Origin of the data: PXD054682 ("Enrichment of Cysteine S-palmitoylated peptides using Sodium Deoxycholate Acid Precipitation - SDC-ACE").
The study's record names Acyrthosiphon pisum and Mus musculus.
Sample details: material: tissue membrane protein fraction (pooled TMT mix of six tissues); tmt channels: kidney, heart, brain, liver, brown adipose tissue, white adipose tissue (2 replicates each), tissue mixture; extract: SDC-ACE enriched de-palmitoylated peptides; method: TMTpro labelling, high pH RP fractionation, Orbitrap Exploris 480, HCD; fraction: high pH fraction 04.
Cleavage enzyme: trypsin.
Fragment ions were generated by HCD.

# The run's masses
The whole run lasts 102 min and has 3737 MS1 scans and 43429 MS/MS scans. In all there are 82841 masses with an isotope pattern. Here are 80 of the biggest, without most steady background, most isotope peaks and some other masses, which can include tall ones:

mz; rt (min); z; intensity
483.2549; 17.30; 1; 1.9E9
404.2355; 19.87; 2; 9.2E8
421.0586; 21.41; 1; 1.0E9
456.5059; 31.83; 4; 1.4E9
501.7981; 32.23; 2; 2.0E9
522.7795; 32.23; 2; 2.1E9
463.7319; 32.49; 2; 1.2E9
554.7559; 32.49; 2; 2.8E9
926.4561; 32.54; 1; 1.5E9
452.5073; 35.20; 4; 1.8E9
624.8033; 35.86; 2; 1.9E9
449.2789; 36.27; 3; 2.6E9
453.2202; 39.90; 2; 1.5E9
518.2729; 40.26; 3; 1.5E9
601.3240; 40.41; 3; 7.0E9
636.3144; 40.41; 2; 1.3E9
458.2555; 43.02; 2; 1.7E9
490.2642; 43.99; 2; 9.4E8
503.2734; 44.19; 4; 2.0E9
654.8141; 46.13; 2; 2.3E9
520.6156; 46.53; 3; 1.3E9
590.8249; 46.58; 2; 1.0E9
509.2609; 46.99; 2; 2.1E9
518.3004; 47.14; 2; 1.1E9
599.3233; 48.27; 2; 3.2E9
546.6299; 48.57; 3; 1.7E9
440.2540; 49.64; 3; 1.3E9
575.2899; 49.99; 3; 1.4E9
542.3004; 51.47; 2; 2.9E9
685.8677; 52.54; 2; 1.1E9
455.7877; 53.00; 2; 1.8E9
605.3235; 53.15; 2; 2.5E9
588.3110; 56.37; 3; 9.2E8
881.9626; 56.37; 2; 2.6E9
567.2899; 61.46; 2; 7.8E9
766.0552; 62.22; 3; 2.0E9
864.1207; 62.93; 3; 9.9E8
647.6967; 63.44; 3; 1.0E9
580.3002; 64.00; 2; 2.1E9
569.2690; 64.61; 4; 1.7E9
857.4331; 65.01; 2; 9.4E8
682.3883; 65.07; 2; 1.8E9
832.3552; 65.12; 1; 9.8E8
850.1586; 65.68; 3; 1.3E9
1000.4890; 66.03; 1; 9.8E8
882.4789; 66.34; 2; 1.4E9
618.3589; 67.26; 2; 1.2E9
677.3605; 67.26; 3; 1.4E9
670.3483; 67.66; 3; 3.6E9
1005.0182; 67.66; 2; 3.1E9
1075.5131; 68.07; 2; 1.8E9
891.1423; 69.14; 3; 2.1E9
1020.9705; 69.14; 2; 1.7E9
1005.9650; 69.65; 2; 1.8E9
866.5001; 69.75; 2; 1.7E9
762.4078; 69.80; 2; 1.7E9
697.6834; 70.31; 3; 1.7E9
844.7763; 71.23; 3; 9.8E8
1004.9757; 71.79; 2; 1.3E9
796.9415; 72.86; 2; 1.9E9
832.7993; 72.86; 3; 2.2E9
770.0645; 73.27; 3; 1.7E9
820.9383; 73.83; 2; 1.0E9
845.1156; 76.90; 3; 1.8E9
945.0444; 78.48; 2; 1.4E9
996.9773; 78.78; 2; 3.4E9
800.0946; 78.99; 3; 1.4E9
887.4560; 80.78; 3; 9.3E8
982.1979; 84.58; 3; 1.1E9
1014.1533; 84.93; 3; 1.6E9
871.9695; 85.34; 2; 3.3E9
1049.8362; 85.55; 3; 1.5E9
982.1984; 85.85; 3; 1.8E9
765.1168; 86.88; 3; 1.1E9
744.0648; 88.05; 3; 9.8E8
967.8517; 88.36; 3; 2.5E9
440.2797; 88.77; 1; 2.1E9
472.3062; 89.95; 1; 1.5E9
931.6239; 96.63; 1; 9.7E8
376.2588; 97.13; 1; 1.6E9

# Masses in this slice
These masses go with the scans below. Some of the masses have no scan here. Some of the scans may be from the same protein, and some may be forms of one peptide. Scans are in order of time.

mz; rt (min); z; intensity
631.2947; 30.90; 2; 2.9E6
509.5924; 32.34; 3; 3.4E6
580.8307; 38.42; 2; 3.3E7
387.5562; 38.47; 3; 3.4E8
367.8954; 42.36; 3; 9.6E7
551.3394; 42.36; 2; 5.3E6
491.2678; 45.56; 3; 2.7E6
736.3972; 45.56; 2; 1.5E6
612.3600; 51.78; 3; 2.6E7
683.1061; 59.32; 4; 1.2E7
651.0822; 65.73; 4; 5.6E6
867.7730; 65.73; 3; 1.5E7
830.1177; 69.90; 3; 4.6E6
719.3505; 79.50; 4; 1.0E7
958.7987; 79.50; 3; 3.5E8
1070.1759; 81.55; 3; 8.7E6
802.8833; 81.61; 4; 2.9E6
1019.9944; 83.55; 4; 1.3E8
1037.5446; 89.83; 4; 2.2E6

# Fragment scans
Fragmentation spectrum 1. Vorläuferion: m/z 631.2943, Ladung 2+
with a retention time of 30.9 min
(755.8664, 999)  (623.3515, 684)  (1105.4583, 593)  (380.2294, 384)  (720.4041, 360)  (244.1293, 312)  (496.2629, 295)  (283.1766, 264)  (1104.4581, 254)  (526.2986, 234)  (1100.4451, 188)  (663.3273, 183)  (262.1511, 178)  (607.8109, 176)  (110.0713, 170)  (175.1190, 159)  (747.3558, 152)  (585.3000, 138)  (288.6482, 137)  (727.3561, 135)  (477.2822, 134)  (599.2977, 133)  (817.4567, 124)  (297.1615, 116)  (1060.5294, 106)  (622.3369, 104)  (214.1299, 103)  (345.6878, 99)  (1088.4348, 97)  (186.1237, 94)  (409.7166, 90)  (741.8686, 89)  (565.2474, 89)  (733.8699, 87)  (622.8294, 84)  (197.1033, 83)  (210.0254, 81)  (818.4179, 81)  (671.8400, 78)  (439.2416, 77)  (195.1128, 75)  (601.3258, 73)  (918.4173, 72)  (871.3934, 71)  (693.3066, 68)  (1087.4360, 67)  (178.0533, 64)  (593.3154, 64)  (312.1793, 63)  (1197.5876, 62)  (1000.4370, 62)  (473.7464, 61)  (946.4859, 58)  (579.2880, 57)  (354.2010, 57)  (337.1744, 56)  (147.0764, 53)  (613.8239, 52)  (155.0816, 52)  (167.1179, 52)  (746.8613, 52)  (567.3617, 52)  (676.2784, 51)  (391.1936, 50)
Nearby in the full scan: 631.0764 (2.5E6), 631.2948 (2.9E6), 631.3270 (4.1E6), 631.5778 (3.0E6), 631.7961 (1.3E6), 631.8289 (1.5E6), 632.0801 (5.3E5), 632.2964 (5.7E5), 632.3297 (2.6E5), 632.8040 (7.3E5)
Fragment matches:
ion	m/z
y1	175.1190
y2	262.1511
y3	391.1936
b2	579.2880
b4	871.3934
b5	1000.4370
Peptide call: (tmtpro)-C(cam)NYEESR (0.40); alternatively something else (0.60)

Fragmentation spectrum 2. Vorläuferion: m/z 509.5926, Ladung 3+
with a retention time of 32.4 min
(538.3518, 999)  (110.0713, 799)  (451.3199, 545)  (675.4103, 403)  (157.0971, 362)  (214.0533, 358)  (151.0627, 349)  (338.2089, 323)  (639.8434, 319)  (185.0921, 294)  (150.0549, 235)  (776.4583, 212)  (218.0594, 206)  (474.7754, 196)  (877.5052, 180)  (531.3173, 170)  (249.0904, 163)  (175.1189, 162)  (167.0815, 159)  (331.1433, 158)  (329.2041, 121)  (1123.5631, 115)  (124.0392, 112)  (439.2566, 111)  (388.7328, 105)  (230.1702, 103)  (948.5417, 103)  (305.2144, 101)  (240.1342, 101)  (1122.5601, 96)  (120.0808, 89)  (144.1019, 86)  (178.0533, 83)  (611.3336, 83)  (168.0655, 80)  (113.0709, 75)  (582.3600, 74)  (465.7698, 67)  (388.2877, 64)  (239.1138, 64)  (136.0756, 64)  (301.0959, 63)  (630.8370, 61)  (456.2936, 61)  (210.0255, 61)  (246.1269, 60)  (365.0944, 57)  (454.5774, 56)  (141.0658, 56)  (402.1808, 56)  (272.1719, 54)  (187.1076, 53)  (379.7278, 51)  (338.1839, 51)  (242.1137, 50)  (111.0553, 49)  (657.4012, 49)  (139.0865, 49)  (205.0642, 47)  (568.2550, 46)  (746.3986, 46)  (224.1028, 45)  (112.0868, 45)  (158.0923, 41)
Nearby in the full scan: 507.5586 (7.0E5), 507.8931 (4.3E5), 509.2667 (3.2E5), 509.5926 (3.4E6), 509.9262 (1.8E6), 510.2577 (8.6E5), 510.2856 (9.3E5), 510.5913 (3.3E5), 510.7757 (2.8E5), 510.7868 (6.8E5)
Fragment matches:
ion	m/z
y1	451.3199
y2	538.3518
y3	675.4103
y3++	338.2089
y4	776.4583
y4++	388.7328
y5	877.5052
y5++	439.2566
y6	948.5417
y6++	474.7754
y7++	531.3173
y8++	611.3336
y9++	639.8434
b2	249.0904
y3-H2O	657.4012
y3-H2O++	329.2041
y4-H2O++	379.7278
y6-H2O++	465.7698
y9-H2O++	630.8370
b2-CH4SO	185.0921
b3-CH4SO	242.1137
int(M(ox)G)	205.0642
int(GC(cam))	218.0594
int(TH)	239.1138
int(GC(cam)L)	331.1433
int(M(ox)GC(cam))	365.0944
int(GC(cam)LA)	402.1808
imm. H	110.0713
whole tag	305.2144
Peptide call: TM(ox)GC(cam)LATTHSK(tmtpro) (0.99)

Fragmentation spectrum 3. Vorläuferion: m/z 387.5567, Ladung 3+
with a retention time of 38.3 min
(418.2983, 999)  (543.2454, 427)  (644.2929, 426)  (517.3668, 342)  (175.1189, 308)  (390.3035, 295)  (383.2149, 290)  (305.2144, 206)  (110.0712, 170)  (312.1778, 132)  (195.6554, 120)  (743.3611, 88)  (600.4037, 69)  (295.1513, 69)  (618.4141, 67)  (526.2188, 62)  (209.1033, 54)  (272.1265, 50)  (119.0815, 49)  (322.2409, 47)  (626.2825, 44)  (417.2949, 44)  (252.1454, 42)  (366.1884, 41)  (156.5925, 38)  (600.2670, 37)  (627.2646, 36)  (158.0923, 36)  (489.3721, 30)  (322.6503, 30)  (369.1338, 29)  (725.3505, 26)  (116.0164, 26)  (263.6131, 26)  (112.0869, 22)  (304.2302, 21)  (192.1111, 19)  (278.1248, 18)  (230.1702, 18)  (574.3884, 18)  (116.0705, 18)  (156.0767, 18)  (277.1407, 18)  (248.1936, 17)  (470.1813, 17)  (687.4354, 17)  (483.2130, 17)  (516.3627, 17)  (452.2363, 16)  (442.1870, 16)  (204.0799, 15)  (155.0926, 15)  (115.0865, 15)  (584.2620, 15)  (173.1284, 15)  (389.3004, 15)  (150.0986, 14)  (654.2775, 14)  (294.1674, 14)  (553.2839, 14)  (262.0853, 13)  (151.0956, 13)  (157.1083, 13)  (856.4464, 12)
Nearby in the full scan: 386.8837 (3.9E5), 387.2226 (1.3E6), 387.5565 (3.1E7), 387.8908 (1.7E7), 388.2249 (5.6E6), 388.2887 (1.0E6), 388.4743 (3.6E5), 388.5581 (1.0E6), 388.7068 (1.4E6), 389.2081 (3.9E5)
Fragment matches:
ion	m/z
y1	175.1189
y2	312.1778
y2++	156.5925
y3	383.2149
y3++	192.1111
y4	543.2454
y4++	272.1265
y5	644.2929
y5++	322.6503
y6	743.3611
b1	418.2983
b2	517.3668
b3	618.4141
y1-H2O	157.1083
y1-NH3	158.0923
y2-H2O	294.1674
y2-NH3	295.1513
y3-NH3	366.1884
y4-NH3	526.2188
y4-NH3++	263.6131
y5-H2O	626.2825
y5-NH3	627.2646
y6-H2O	725.3505
b3-H2O	600.4037
a1	390.3035
a2	489.3721
int(AH)	209.1033
int(TC(cam))	262.0853
int(C(cam)AH)	369.1338
int(TC(cam)AH)	470.1813
imm. H	110.0712
imm. R-NH3	112.0869
whole tag	305.2144
Peptide call: (tmtpro)-IVTC(cam)AHR (0.99)

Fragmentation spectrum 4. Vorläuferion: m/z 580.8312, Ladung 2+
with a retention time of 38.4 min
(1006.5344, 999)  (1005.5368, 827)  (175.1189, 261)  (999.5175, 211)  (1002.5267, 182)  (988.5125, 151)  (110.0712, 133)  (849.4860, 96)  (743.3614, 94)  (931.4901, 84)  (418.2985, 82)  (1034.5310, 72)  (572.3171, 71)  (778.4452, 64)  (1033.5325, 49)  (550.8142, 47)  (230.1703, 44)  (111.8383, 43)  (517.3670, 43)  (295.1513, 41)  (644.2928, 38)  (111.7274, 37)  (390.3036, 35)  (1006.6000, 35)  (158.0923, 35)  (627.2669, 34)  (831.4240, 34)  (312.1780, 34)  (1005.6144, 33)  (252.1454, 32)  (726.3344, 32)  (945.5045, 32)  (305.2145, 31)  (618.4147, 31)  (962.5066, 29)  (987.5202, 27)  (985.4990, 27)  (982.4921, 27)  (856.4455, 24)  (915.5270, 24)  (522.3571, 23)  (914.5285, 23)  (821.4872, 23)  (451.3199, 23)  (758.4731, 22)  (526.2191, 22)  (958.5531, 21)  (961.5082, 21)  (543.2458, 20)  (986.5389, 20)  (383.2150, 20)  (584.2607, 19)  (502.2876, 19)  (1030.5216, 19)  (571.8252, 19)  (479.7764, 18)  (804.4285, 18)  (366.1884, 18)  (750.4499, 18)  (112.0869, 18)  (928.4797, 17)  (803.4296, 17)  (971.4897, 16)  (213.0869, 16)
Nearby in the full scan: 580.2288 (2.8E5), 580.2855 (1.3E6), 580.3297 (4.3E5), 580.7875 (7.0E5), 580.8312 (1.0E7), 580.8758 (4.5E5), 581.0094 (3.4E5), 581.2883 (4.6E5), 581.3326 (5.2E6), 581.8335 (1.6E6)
Same neutral mass as scan 3, in a different charge state and at about the same time. Shared peaks include that scan's b2, b3, y1, y2, y3, y4, y5 and y6.
Fragment matches:
ion	m/z
y1	175.1189
y2	312.1780
y3	383.2150
y4	543.2458
y5	644.2928
y6	743.3614
b1	418.2985
b2	517.3670
b3	618.4147
b4	778.4452
b5	849.4860
b6	986.5389
y1-NH3	158.0923
y2-NH3	295.1513
y3-NH3	366.1884
y4-NH3	526.2191
y5-NH3	627.2669
y6-NH3	726.3344
a1	390.3036
a4	750.4499
a5	821.4872
a6	958.5531
precursor-H2O++	571.8252
precursor-NH3++	572.3171
imm. H	110.0712
imm. R-NH3	112.0869
whole tag	305.2145
Peptide call: (tmtpro)-IVTC(cam)AHR (0.99)

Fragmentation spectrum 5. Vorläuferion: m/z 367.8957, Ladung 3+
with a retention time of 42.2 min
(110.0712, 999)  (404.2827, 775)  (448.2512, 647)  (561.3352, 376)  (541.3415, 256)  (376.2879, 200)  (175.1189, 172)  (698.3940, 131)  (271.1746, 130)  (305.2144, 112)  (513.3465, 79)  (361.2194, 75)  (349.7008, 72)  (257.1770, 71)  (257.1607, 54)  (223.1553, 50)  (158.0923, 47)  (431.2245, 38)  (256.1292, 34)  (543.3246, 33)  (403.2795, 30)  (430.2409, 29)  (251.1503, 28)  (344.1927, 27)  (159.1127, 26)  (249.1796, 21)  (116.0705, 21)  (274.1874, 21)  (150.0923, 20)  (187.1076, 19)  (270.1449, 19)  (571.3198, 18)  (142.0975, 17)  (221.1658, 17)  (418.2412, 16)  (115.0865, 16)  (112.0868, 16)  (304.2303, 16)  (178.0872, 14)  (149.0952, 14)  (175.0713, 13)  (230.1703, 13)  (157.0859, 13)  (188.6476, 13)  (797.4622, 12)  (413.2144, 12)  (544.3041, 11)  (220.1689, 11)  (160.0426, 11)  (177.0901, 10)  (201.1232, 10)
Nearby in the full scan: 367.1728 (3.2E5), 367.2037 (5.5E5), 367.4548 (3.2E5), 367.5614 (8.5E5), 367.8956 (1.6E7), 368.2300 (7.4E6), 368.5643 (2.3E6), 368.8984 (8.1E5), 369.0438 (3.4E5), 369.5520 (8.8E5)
Fragment matches:
ion	m/z
y1	175.1189
y2	274.1874
y3	361.2194
y4	448.2512
y5	561.3352
y6	698.3940
y6++	349.7008
b1	404.2827
b2	541.3415
b2++	271.1746
y1-NH3	158.0923
y2-NH3	257.1607
y3-NH3	344.1927
y4-H2O	430.2409
y4-NH3	431.2245
y5-H2O	543.3246
y5-NH3	544.3041
a1	376.2879
a2	513.3465
int(SV-CO)	159.1127
int(SS)	175.0713
int(SV)	187.1076
int(IS)	201.1232
int(HI-CO)	223.1553
int(HI)	251.1503
imm. H	110.0712
imm. R-NH3	112.0868
whole tag	305.2144
Peptide call: (tmtpro)-VHISSVR (0.99)

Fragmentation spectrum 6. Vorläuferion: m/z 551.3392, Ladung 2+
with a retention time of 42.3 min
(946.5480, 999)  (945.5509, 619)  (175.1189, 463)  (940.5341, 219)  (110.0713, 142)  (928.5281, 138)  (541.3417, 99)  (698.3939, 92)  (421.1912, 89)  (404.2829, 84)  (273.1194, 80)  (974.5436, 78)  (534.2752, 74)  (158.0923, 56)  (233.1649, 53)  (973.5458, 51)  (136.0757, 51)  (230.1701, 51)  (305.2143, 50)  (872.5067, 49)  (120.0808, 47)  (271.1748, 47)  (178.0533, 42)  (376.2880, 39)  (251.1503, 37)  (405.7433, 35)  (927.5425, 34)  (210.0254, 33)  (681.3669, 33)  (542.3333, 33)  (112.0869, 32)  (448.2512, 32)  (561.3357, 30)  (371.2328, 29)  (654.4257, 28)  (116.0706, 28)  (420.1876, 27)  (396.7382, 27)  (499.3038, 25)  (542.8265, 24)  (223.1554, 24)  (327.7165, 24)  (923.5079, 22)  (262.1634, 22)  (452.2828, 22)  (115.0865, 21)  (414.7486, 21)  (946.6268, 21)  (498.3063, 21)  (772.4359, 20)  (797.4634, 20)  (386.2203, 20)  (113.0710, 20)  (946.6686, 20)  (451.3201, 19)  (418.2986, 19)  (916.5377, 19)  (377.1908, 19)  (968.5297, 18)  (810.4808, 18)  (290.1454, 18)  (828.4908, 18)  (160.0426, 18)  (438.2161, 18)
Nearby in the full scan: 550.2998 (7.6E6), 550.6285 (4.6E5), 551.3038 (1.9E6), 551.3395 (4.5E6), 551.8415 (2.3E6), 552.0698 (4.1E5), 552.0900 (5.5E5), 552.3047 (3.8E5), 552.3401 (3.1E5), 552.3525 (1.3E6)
Same neutral mass as scan 5, in a different charge state and at about the same time. The peaks in common include scan 5's b1, b2, y1, y4, y5 and y6.
Fragment matches:
ion	m/z
y1	175.1189
y4	448.2512
y5	561.3357
y6	698.3939
b1	404.2829
b2	541.3417
b3	654.4257
b4++	371.2328
b5	828.4908
b5++	414.7486
y1-NH3	158.0923
y6-NH3	681.3669
b5-H2O	810.4808
b5-H2O++	405.7433
a1	376.2880
precursor-H2O++	542.3333
precursor-NH3++	542.8265
imm. H	110.0713
imm. R-NH3	112.0869
whole tag	305.2143
Peptide call: (tmtpro)-VHISSVR (0.99)

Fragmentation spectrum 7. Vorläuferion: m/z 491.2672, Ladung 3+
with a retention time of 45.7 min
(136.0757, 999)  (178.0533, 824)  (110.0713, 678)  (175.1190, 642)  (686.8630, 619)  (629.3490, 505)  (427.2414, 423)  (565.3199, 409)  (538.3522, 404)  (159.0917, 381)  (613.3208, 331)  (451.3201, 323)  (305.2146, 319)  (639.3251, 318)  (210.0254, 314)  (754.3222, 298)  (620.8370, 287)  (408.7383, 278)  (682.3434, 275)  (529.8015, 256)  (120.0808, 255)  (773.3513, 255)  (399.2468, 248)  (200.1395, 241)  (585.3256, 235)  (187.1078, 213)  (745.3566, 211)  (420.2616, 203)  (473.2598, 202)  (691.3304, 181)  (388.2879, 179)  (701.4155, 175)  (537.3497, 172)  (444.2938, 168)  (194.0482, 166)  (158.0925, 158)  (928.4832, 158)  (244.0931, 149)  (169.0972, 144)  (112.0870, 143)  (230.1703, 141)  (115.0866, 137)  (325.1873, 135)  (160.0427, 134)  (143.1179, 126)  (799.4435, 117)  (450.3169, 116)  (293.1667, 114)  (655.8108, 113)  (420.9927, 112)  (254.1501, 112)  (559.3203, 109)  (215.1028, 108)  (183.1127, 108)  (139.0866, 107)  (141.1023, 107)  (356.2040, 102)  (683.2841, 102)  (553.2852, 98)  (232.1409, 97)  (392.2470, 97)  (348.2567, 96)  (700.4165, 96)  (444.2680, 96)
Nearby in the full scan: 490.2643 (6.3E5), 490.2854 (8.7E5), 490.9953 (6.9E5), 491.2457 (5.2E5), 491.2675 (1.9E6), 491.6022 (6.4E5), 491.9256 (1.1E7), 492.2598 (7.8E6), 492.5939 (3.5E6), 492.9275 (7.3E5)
Fragment matches:
ion	m/z
y1	175.1190
y2	232.1409
y4	444.2938
y5	559.3203
y7++	408.7383
y8++	473.2598
y9++	529.8015
y10++	565.3199
y11++	629.3490
y12++	686.8630
b2	215.1028
b11++	620.8370
y1-NH3	158.0925
y7-NH3	799.4435
y8-NH3	928.4832
a2	187.1078
imm. R-NH3	112.0870
Peptide call: VDQALETRDVIGR (0.99)

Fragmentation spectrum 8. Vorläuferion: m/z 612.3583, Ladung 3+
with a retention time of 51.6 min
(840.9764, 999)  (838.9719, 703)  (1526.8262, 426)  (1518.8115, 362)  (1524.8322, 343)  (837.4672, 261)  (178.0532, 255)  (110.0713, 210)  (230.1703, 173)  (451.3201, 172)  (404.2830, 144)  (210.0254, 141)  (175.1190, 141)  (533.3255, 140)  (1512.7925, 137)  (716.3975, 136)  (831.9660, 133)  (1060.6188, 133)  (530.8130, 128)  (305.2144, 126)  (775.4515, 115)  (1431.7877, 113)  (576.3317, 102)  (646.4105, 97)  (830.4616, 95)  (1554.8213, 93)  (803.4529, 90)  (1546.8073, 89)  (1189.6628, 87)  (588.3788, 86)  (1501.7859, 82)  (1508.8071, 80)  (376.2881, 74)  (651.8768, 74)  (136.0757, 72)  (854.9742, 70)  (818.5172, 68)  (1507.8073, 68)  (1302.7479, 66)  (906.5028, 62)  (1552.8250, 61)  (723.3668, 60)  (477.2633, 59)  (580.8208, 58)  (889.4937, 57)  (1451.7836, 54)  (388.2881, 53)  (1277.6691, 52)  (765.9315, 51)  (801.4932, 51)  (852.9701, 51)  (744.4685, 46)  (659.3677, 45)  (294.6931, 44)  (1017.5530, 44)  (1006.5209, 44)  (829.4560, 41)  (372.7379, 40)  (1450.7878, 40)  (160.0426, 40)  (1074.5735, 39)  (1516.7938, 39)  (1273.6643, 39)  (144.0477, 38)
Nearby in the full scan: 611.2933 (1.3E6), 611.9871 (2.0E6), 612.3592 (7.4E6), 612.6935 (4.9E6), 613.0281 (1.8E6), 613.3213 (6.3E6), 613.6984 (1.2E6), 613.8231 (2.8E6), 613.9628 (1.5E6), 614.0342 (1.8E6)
Fragment matches:
ion	m/z
y1	175.1190
y5	818.5172
y8	1060.6188
y8++	530.8130
y9	1189.6628
y10	1302.7479
y10++	651.8768
y11	1431.7877
y11++	716.3975
b1	404.2830
b2	533.3255
b3	646.4105
b4	775.4515
b6	889.4937
b7	1017.5530
b8	1074.5735
y4-NH3	744.4685
y4-NH3++	372.7379
y5-NH3	801.4932
a1	376.2881
whole tag	305.2144
Peptide call: (tmtpro)-VELEGGQGPGK(tmtpro)R (0.99)

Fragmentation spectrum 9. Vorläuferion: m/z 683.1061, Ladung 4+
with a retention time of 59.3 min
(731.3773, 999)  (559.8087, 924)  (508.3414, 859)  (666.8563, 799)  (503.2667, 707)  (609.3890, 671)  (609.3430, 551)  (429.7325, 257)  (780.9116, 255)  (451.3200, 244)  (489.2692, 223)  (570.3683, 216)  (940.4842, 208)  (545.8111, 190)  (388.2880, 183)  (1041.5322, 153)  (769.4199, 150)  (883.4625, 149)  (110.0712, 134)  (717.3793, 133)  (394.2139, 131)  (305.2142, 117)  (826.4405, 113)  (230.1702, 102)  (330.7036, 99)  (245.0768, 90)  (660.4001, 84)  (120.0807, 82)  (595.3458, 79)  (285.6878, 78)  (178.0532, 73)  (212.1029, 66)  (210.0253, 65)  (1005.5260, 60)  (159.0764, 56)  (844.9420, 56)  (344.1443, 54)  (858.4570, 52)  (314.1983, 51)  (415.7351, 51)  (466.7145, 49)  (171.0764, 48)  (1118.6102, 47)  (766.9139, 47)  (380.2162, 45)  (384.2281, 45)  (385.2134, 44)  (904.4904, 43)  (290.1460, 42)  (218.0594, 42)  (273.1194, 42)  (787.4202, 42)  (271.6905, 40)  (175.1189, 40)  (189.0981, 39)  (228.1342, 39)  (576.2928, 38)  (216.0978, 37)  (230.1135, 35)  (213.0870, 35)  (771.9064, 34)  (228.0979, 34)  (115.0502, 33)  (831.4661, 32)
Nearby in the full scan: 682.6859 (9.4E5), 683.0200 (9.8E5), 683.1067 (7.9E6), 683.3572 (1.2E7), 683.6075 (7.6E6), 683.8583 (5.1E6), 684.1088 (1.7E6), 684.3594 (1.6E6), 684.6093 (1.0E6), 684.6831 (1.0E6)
Fragment matches:
ion	m/z
y1	451.3200
y2	508.3414
y3	609.3890
y4	769.4199
y4++	385.2134
y5	826.4405
y6	883.4625
y7	940.4842
y8	1041.5322
b2	570.3683
b2++	285.6878
b3++	314.1983
b4	787.4202
b4++	394.2139
b5	858.4570
b5++	429.7325
b6	1005.5260
b6++	503.2667
b7	1118.6102
b7++	559.8087
b8++	609.3430
b9++	666.8563
b10++	731.3773
b11++	780.9116
b12++	844.9420
y9-H2O++	576.2928
b11-H2O++	771.9064
int(GG)	115.0502
int(TG)	159.0764
int(QT-H2O)	212.1029
int(TGG)	216.0978
int(GC(cam))	218.0594
int(VQ)	228.1342
int(QT)	230.1135
int(DE)	245.0768
int(TGGG)	273.1194
int(VDE)	344.1443
imm. H	110.0712
imm. F	120.0807
whole tag	305.2142
Peptide call: K(tmtpro)HGC(cam)AFLVDEVQTGGGC(cam)TGK(tmtpro) (0.65); alternatively (tmtpro)-KHGC(cam)AFLVDEVQTGGGC(cam)TGK(tmtpro) (0.35)

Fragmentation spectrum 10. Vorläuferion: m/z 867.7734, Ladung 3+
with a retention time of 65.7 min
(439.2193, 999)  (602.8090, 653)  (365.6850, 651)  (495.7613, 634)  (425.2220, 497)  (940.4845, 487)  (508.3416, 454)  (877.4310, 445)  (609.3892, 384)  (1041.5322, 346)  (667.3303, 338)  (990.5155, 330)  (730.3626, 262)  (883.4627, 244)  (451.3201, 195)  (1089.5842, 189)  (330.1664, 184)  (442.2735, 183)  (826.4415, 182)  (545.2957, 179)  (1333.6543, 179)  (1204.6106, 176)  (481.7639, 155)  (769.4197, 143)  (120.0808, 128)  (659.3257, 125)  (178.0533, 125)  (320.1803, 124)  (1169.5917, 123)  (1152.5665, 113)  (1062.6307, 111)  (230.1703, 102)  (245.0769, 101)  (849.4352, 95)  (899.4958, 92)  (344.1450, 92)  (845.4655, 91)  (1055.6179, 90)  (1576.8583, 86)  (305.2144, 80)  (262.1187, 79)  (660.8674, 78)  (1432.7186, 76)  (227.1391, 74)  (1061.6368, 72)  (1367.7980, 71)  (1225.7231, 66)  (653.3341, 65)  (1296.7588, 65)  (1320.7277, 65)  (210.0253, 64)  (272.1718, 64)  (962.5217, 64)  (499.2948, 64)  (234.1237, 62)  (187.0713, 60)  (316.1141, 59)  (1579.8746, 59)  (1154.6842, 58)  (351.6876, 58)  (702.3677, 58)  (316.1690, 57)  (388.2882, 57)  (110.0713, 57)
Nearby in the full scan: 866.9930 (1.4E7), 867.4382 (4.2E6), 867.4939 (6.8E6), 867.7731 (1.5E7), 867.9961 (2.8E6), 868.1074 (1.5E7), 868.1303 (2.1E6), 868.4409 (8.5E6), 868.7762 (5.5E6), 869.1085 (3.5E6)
Fragment matches:
ion	m/z
y1	451.3201
y2	508.3416
y3	609.3892
y4	769.4197
y5	826.4415
y6	883.4627
y7	940.4845
y8	1041.5322
y9	1169.5917
b1	442.2735
b2	499.2948
b3	659.3257
b3++	330.1664
b4	730.3626
b4++	365.6850
b5	877.4310
b5++	439.2193
b6	990.5155
b6++	495.7613
b7	1089.5842
b7++	545.2957
b8	1204.6106
b8++	602.8090
b9	1333.6543
b9++	667.3303
b10	1432.7186
y9-NH3	1152.5665
a4	702.3677
a5	849.4352
a6	962.5217
int(DE)	245.0769
int(VDE)	344.1450
imm. H	110.0713
imm. F	120.0808
whole tag	305.2144
Peptide call: (tmtpro)-HGC(cam)AFLVDEVQTGGGC(cam)TGK(tmtpro) (0.99)

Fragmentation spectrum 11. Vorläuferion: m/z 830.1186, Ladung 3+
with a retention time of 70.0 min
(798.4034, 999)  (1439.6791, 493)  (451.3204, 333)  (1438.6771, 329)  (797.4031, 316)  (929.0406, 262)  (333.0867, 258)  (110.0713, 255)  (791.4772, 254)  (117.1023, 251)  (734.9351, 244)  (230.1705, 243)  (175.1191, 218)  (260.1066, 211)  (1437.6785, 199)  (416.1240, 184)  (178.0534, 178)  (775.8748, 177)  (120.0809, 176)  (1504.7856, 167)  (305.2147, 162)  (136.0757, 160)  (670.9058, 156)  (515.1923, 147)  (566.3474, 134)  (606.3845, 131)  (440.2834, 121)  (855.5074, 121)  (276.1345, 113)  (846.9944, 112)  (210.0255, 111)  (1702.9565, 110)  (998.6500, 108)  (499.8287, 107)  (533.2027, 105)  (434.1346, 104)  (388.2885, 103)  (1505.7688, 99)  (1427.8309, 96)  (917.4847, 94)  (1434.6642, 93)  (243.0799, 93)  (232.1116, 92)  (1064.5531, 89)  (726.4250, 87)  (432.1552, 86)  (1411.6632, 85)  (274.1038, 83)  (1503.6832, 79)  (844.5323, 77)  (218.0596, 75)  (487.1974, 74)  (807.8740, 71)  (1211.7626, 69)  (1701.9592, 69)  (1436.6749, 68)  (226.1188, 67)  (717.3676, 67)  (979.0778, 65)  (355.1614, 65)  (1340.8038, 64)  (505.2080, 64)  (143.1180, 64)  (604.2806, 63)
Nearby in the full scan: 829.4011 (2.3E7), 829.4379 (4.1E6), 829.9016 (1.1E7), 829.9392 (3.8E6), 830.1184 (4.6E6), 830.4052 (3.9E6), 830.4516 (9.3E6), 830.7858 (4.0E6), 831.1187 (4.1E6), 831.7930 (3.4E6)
Fragment matches:
ion	m/z
y1	451.3204
y2	566.3474
y3	998.6500
y3++	499.8287
y5	1211.7626
y5++	606.3845
y6	1340.8038
y6++	670.9058
y7++	734.9351
y8++	791.4772
y9++	855.5074
y10++	929.0406
b2	260.1066
b4	432.1552
b5	533.2027
y7-NH3++	726.4250
y9-NH3++	846.9944
b5-H2O	515.1923
a2	232.1116
a5	505.2080
int(GDT)	274.1038
int(C(cam)GD)	333.0867
int(C(cam)GDT)	434.1346
imm. F	120.0809
whole tag	305.2147
Peptide call: VC(cam)GDTVFQLQENVK(tmtpro)DK(tmtpro) (0.99)

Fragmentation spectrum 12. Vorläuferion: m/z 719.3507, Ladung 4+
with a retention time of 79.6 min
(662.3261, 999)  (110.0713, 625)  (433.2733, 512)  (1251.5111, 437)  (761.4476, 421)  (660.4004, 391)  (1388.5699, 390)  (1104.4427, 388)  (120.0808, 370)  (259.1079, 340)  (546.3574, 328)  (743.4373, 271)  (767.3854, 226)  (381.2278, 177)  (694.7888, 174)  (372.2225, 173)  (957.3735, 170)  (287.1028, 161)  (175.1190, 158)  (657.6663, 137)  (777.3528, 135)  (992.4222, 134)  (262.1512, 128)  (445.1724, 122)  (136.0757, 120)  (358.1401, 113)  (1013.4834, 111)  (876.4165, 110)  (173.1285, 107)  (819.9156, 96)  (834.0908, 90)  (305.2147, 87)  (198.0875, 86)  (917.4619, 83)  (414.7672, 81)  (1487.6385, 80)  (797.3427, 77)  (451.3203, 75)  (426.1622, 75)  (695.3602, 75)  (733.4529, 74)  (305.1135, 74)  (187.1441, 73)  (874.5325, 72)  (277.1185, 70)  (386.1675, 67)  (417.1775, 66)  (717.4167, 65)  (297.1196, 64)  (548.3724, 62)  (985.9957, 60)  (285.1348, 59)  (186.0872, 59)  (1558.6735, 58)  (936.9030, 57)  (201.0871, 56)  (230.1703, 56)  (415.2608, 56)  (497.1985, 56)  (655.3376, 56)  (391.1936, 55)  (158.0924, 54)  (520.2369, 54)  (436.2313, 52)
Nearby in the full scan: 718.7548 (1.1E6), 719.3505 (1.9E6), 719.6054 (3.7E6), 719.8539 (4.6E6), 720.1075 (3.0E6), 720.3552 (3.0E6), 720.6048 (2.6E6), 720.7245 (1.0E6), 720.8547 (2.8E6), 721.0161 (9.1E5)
Fragment matches:
ion	m/z
y1	175.1190
y2	262.1512
y3	391.1936
y4	520.2369
y6	797.3427
y7	957.3735
y8	1104.4427
y9	1251.5111
y10	1388.5699
y10++	694.7888
y11	1487.6385
y12	1558.6735
y15++	936.9030
b1	433.2733
b2	546.3574
b3	660.4004
b4	761.4476
b5	874.5325
y1-NH3	158.0924
y16-NH3++	992.4222
b4-H2O	743.4373
a4	733.4529
int(NA)	186.0872
int(AE)	201.0871
int(HF)	285.1348
int(NAEA)	386.1675
imm. H	110.0713
imm. F	120.0808
imm. Y	136.0757
whole tag	305.2147
Peptide call: (tmtpro)-QLNTIQNAEAVHFFC(cam)NYEESR (0.99)

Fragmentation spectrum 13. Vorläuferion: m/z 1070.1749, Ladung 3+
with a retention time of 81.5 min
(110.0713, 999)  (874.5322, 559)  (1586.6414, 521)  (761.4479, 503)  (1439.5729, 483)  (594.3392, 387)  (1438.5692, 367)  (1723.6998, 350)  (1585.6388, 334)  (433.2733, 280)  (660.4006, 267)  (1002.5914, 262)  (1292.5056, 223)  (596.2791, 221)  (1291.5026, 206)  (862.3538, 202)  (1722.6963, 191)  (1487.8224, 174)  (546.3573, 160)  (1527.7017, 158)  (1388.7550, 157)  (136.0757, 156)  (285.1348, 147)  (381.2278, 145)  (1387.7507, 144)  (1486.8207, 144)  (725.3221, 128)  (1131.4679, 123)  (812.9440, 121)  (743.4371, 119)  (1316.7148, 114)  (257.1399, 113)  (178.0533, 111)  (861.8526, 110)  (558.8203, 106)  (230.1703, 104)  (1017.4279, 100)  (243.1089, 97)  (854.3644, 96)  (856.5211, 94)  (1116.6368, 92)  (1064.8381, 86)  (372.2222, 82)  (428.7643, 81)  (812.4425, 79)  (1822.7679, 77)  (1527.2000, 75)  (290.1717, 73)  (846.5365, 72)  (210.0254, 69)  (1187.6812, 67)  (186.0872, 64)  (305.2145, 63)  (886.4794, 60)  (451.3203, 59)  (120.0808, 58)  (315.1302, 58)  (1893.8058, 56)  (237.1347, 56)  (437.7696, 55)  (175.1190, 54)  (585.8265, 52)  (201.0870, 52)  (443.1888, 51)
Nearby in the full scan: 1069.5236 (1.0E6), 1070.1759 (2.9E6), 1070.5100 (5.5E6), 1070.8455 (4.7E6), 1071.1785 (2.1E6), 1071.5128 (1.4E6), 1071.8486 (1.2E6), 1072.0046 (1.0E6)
Relative to scan 12, the neutral mass is about 334.13 Da heavier. The peaks in common include scan 12's b1, b2, b3, b4 and b5. Shifted by that mass: scan 12's y2 to 596.2791 (y5 here), y3 to 725.3221 (y6 here), y4 to 854.3644 (y7 here), y6 to 1131.4679 (y9 here), y7 to 1291.5026 (y10 here).
Fragment matches:
ion	m/z
y5	596.2791
y6	725.3221
y7	854.3644
y8	1017.4279
y9	1131.4679
y10	1291.5026
y11	1438.5692
y12	1585.6388
y13	1722.6963
y13++	861.8526
b1	433.2733
b2	546.3573
b3	660.4006
b4	761.4479
b5	874.5322
b6	1002.5914
b7	1116.6368
b8	1187.6812
b9	1316.7148
b10	1387.7507
b11	1486.8207
b12++	812.4425
b4-H2O	743.4371
b5-H2O	856.5211
a5	846.5365
int(NA)	186.0872
int(AE)	201.0870
int(VH)	237.1347
int(QN)	243.1089
int(HF-CO)	257.1399
int(HF)	285.1348
int(NAE)	315.1302
int(QNAE)	443.1888
imm. H	110.0713
imm. F	120.0808
imm. Y	136.0757
whole tag	305.2145
b12++ isotope	812.9440
y13++ isotope	862.3538
y10 isotope	1292.5056
b10 isotope	1388.7550
y11 isotope	1439.5729
b11 isotope	1487.8224
y12 isotope	1586.6414
y13 isotope	1723.6998
Peptide call: (tmtpro)-QLNTIQNAEAVHFFC(cam)NYEESRGNY (0.99)

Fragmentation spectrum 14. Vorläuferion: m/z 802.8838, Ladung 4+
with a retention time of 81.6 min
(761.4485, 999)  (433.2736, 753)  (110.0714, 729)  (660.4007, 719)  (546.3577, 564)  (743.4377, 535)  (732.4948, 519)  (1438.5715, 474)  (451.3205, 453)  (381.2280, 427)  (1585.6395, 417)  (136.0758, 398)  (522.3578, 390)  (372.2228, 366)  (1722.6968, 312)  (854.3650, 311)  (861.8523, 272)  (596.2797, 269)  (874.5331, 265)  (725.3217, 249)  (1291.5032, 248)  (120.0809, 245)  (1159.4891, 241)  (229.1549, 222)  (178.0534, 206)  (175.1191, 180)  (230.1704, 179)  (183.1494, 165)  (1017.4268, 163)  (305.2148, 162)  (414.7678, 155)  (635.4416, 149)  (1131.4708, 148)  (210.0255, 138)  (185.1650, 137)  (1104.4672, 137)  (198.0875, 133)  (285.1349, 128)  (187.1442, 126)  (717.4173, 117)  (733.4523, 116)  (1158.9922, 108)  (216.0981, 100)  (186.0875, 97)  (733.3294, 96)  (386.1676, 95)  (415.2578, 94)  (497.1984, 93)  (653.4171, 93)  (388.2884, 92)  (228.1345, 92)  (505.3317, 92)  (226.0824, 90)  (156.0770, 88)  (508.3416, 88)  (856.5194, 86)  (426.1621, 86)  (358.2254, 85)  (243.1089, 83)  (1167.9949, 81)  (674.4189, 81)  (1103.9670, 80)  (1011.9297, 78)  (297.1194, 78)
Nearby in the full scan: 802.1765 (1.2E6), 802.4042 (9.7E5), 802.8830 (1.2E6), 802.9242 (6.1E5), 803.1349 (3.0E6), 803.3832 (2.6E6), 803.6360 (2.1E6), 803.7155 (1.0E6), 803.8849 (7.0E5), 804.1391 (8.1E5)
The same neutral mass as scan 13, at another charge and at about the same time. Shared peaks include that scan's y7, y8, y9, y10, y11, y12, y13 and y13++.
Fragment matches:
ion	m/z
y5	596.2797
y6	725.3217
y7	854.3650
y8	1017.4268
y9	1131.4708
y10	1291.5032
y11	1438.5715
y12	1585.6395
y13	1722.6968
y13++	861.8523
y18++	1103.9670
y19++	1167.9949
b1	433.2736
b2	546.3577
b3	660.4007
b4	761.4485
b5	874.5331
y19-H2O++	1158.9922
y19-NH3++	1159.4891
b4-H2O	743.4377
b5-H2O	856.5194
a4	733.4523
int(NA)	186.0875
int(NT-H2O)	198.0875
int(NT)	216.0981
int(LN)	228.1345
int(QN)	243.1089
int(HF)	285.1349
int(NAEA)	386.1676
imm. H	110.0714
imm. F	120.0809
imm. Y	136.0758
whole tag	305.2148
y18++ isotope	1104.4672
Peptide call: (tmtpro)-QLNTIQNAEAVHFFC(cam)NYEESRGNY (0.99)

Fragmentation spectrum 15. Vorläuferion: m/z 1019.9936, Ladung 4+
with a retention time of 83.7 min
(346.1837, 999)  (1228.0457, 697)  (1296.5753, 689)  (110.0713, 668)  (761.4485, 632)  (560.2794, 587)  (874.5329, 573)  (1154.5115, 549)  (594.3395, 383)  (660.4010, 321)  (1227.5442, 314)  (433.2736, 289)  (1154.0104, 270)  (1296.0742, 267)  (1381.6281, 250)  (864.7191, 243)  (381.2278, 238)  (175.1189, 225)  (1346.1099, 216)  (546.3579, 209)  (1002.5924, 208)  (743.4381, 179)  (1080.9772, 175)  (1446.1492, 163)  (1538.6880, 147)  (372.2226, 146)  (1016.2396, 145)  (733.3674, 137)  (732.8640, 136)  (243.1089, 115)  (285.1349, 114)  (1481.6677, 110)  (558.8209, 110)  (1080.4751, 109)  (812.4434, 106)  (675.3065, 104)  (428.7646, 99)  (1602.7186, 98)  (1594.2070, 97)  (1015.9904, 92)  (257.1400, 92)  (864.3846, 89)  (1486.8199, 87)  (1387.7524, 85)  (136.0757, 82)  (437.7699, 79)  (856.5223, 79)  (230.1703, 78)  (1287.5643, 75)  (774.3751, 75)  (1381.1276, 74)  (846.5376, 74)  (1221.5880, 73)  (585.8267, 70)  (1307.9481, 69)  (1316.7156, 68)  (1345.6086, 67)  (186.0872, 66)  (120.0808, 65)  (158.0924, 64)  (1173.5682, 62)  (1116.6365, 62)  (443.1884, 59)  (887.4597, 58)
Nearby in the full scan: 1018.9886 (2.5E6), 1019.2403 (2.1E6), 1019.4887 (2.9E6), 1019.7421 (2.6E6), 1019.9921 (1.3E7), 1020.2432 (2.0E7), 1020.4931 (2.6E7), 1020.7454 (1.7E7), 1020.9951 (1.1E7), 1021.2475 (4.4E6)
Relative to scan 14, this peptide measures about 868.44 Da heavier. The peaks in common include that scan's b1, b2, b3, b4 and b5. Moved by the same mass, divided by the ion's charge: scan 14's y13++ to 1296.0742 (y21++ here).
Fragment matches:
ion	m/z
y1	175.1189
y3	346.1837
y5	560.2794
y6	675.3065
y7	774.3751
y8	887.4597
y11	1221.5880
y13++	732.8640
y18++	1080.4751
y19++	1154.0104
y20++	1227.5442
y21++	1296.0742
y21+++	864.3846
y22++	1345.6086
y23++	1381.1276
b1	433.2736
b2	546.3579
b3	660.4010
b4	761.4485
b5	874.5329
b6	1002.5924
b7	1116.6365
b9	1316.7156
b10	1387.7524
b11	1486.8199
b12++	812.4434
y1-NH3	158.0924
y21-NH3++	1287.5643
b4-H2O	743.4381
b5-H2O	856.5223
a5	846.5376
int(NA)	186.0872
int(QN)	243.1089
int(HF-CO)	257.1400
int(HF)	285.1349
int(QNAE)	443.1884
imm. H	110.0713
imm. F	120.0808
imm. Y	136.0757
y13++ isotope	733.3674
y21+++ isotope	864.7191
y18++ isotope	1080.9772
y19++ isotope	1154.5115
y20++ isotope	1228.0457
y21++ isotope	1296.5753
Peptide call: (tmtpro)-QLNTIQNAEAVHFFC(cam)NYEESRGNYLVDVDGNR (0.99)

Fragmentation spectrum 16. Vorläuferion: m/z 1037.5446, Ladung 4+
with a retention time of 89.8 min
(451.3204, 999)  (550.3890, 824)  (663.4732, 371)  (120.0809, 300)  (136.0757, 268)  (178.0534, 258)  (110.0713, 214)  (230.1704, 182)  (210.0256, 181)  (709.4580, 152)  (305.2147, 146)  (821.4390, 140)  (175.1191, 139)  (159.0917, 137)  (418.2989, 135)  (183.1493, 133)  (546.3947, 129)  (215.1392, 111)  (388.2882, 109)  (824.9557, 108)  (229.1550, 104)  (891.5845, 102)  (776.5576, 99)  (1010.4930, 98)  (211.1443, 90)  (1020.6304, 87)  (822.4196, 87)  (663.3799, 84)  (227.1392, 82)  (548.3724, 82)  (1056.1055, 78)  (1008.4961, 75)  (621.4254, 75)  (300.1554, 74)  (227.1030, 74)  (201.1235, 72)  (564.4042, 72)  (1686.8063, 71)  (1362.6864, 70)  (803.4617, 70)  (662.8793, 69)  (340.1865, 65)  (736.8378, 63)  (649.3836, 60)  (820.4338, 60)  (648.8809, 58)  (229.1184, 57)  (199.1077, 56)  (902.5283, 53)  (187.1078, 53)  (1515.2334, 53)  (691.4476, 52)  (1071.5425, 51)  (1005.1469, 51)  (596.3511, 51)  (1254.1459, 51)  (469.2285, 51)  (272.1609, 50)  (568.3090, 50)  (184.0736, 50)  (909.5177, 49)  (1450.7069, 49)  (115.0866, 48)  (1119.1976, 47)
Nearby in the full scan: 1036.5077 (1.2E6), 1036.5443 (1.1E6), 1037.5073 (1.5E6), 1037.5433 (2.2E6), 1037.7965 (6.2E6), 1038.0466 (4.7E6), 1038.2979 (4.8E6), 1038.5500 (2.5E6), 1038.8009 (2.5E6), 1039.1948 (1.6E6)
Fragment matches:
ion	m/z
y1	451.3204
y2	550.3890
y3	663.4732
y4	776.5576
y5	891.5845
y6	1020.6304
b2	546.3947
b3	709.4580
b8++	662.8793
b11++	821.4390
b3-H2O	691.4476
int(PL-CO)	183.1493
int(EV-CO)	201.1235
int(PL)	211.1443
int(EV)	229.1184
int(PLE)	340.1865
int(PLEE)	469.2285
imm. F	120.0809
imm. Y	136.0757
whole tag	305.2147
b8++ isotope	663.3799
Peptide call: LK(tmtpro)YPLEEFTTDNQQEEARC(cam)LEEVEDLIVK(tmtpro) (0.90)

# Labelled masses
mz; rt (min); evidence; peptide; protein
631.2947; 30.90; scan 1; (tmtpro)-C(cam)NYEESR (only a guess); Abat, if the peptide is right
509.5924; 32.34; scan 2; TM(ox)GC(cam)LATTHSK(tmtpro); Abat
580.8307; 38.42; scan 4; (tmtpro)-IVTC(cam)AHR; Itga7
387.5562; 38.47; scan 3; (tmtpro)-IVTC(cam)AHR; Itga7
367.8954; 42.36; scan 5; (tmtpro)-VHISSVR; Nefl
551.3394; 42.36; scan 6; (tmtpro)-VHISSVR; Nefl
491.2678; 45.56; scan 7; VDQALETRDVIGR; Itga7
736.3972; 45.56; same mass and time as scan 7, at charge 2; VDQALETRDVIGR; Itga7
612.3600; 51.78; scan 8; (tmtpro)-VELEGGQGPGK(tmtpro)R; Itga7
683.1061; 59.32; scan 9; K(tmtpro)HGC(cam)AFLVDEVQTGGGC(cam)TGK(tmtpro) (site uncertain); Abat
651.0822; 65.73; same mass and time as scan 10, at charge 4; (tmtpro)-HGC(cam)AFLVDEVQTGGGC(cam)TGK(tmtpro); Abat
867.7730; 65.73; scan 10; (tmtpro)-HGC(cam)AFLVDEVQTGGGC(cam)TGK(tmtpro); Abat
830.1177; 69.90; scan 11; VC(cam)GDTVFQLQENVK(tmtpro)DK(tmtpro); Itga7
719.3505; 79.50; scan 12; (tmtpro)-QLNTIQNAEAVHFFC(cam)NYEESR; Abat
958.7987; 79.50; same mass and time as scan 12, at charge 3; (tmtpro)-QLNTIQNAEAVHFFC(cam)NYEESR; Abat
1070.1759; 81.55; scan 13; (tmtpro)-QLNTIQNAEAVHFFC(cam)NYEESRGNY; Abat
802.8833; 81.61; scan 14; (tmtpro)-QLNTIQNAEAVHFFC(cam)NYEESRGNY; Abat
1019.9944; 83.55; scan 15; (tmtpro)-QLNTIQNAEAVHFFC(cam)NYEESRGNYLVDVDGNR; Abat
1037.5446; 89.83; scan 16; LK(tmtpro)YPLEEFTTDNQQEEARC(cam)LEEVEDLIVK(tmtpro); Abat

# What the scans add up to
- Scans 2, 9, 10, 12, 13, 14, 15 and 16: 7 peptides of 4-aminobutyrate aminotransferase, mitochondrial (Abat, P61922). These scans cover residues 61-92, 221-231, 251-279 and 318-337 of its 500 residues. Scan 1 may belong here too.
- Scans 3, 4, 7, 8 and 11: 4 peptides of Integrin alpha-7 (Itga7, Q61738). These scans cover residues 137-143, 150-162, 614-629 and 925-936 of its 1179 residues.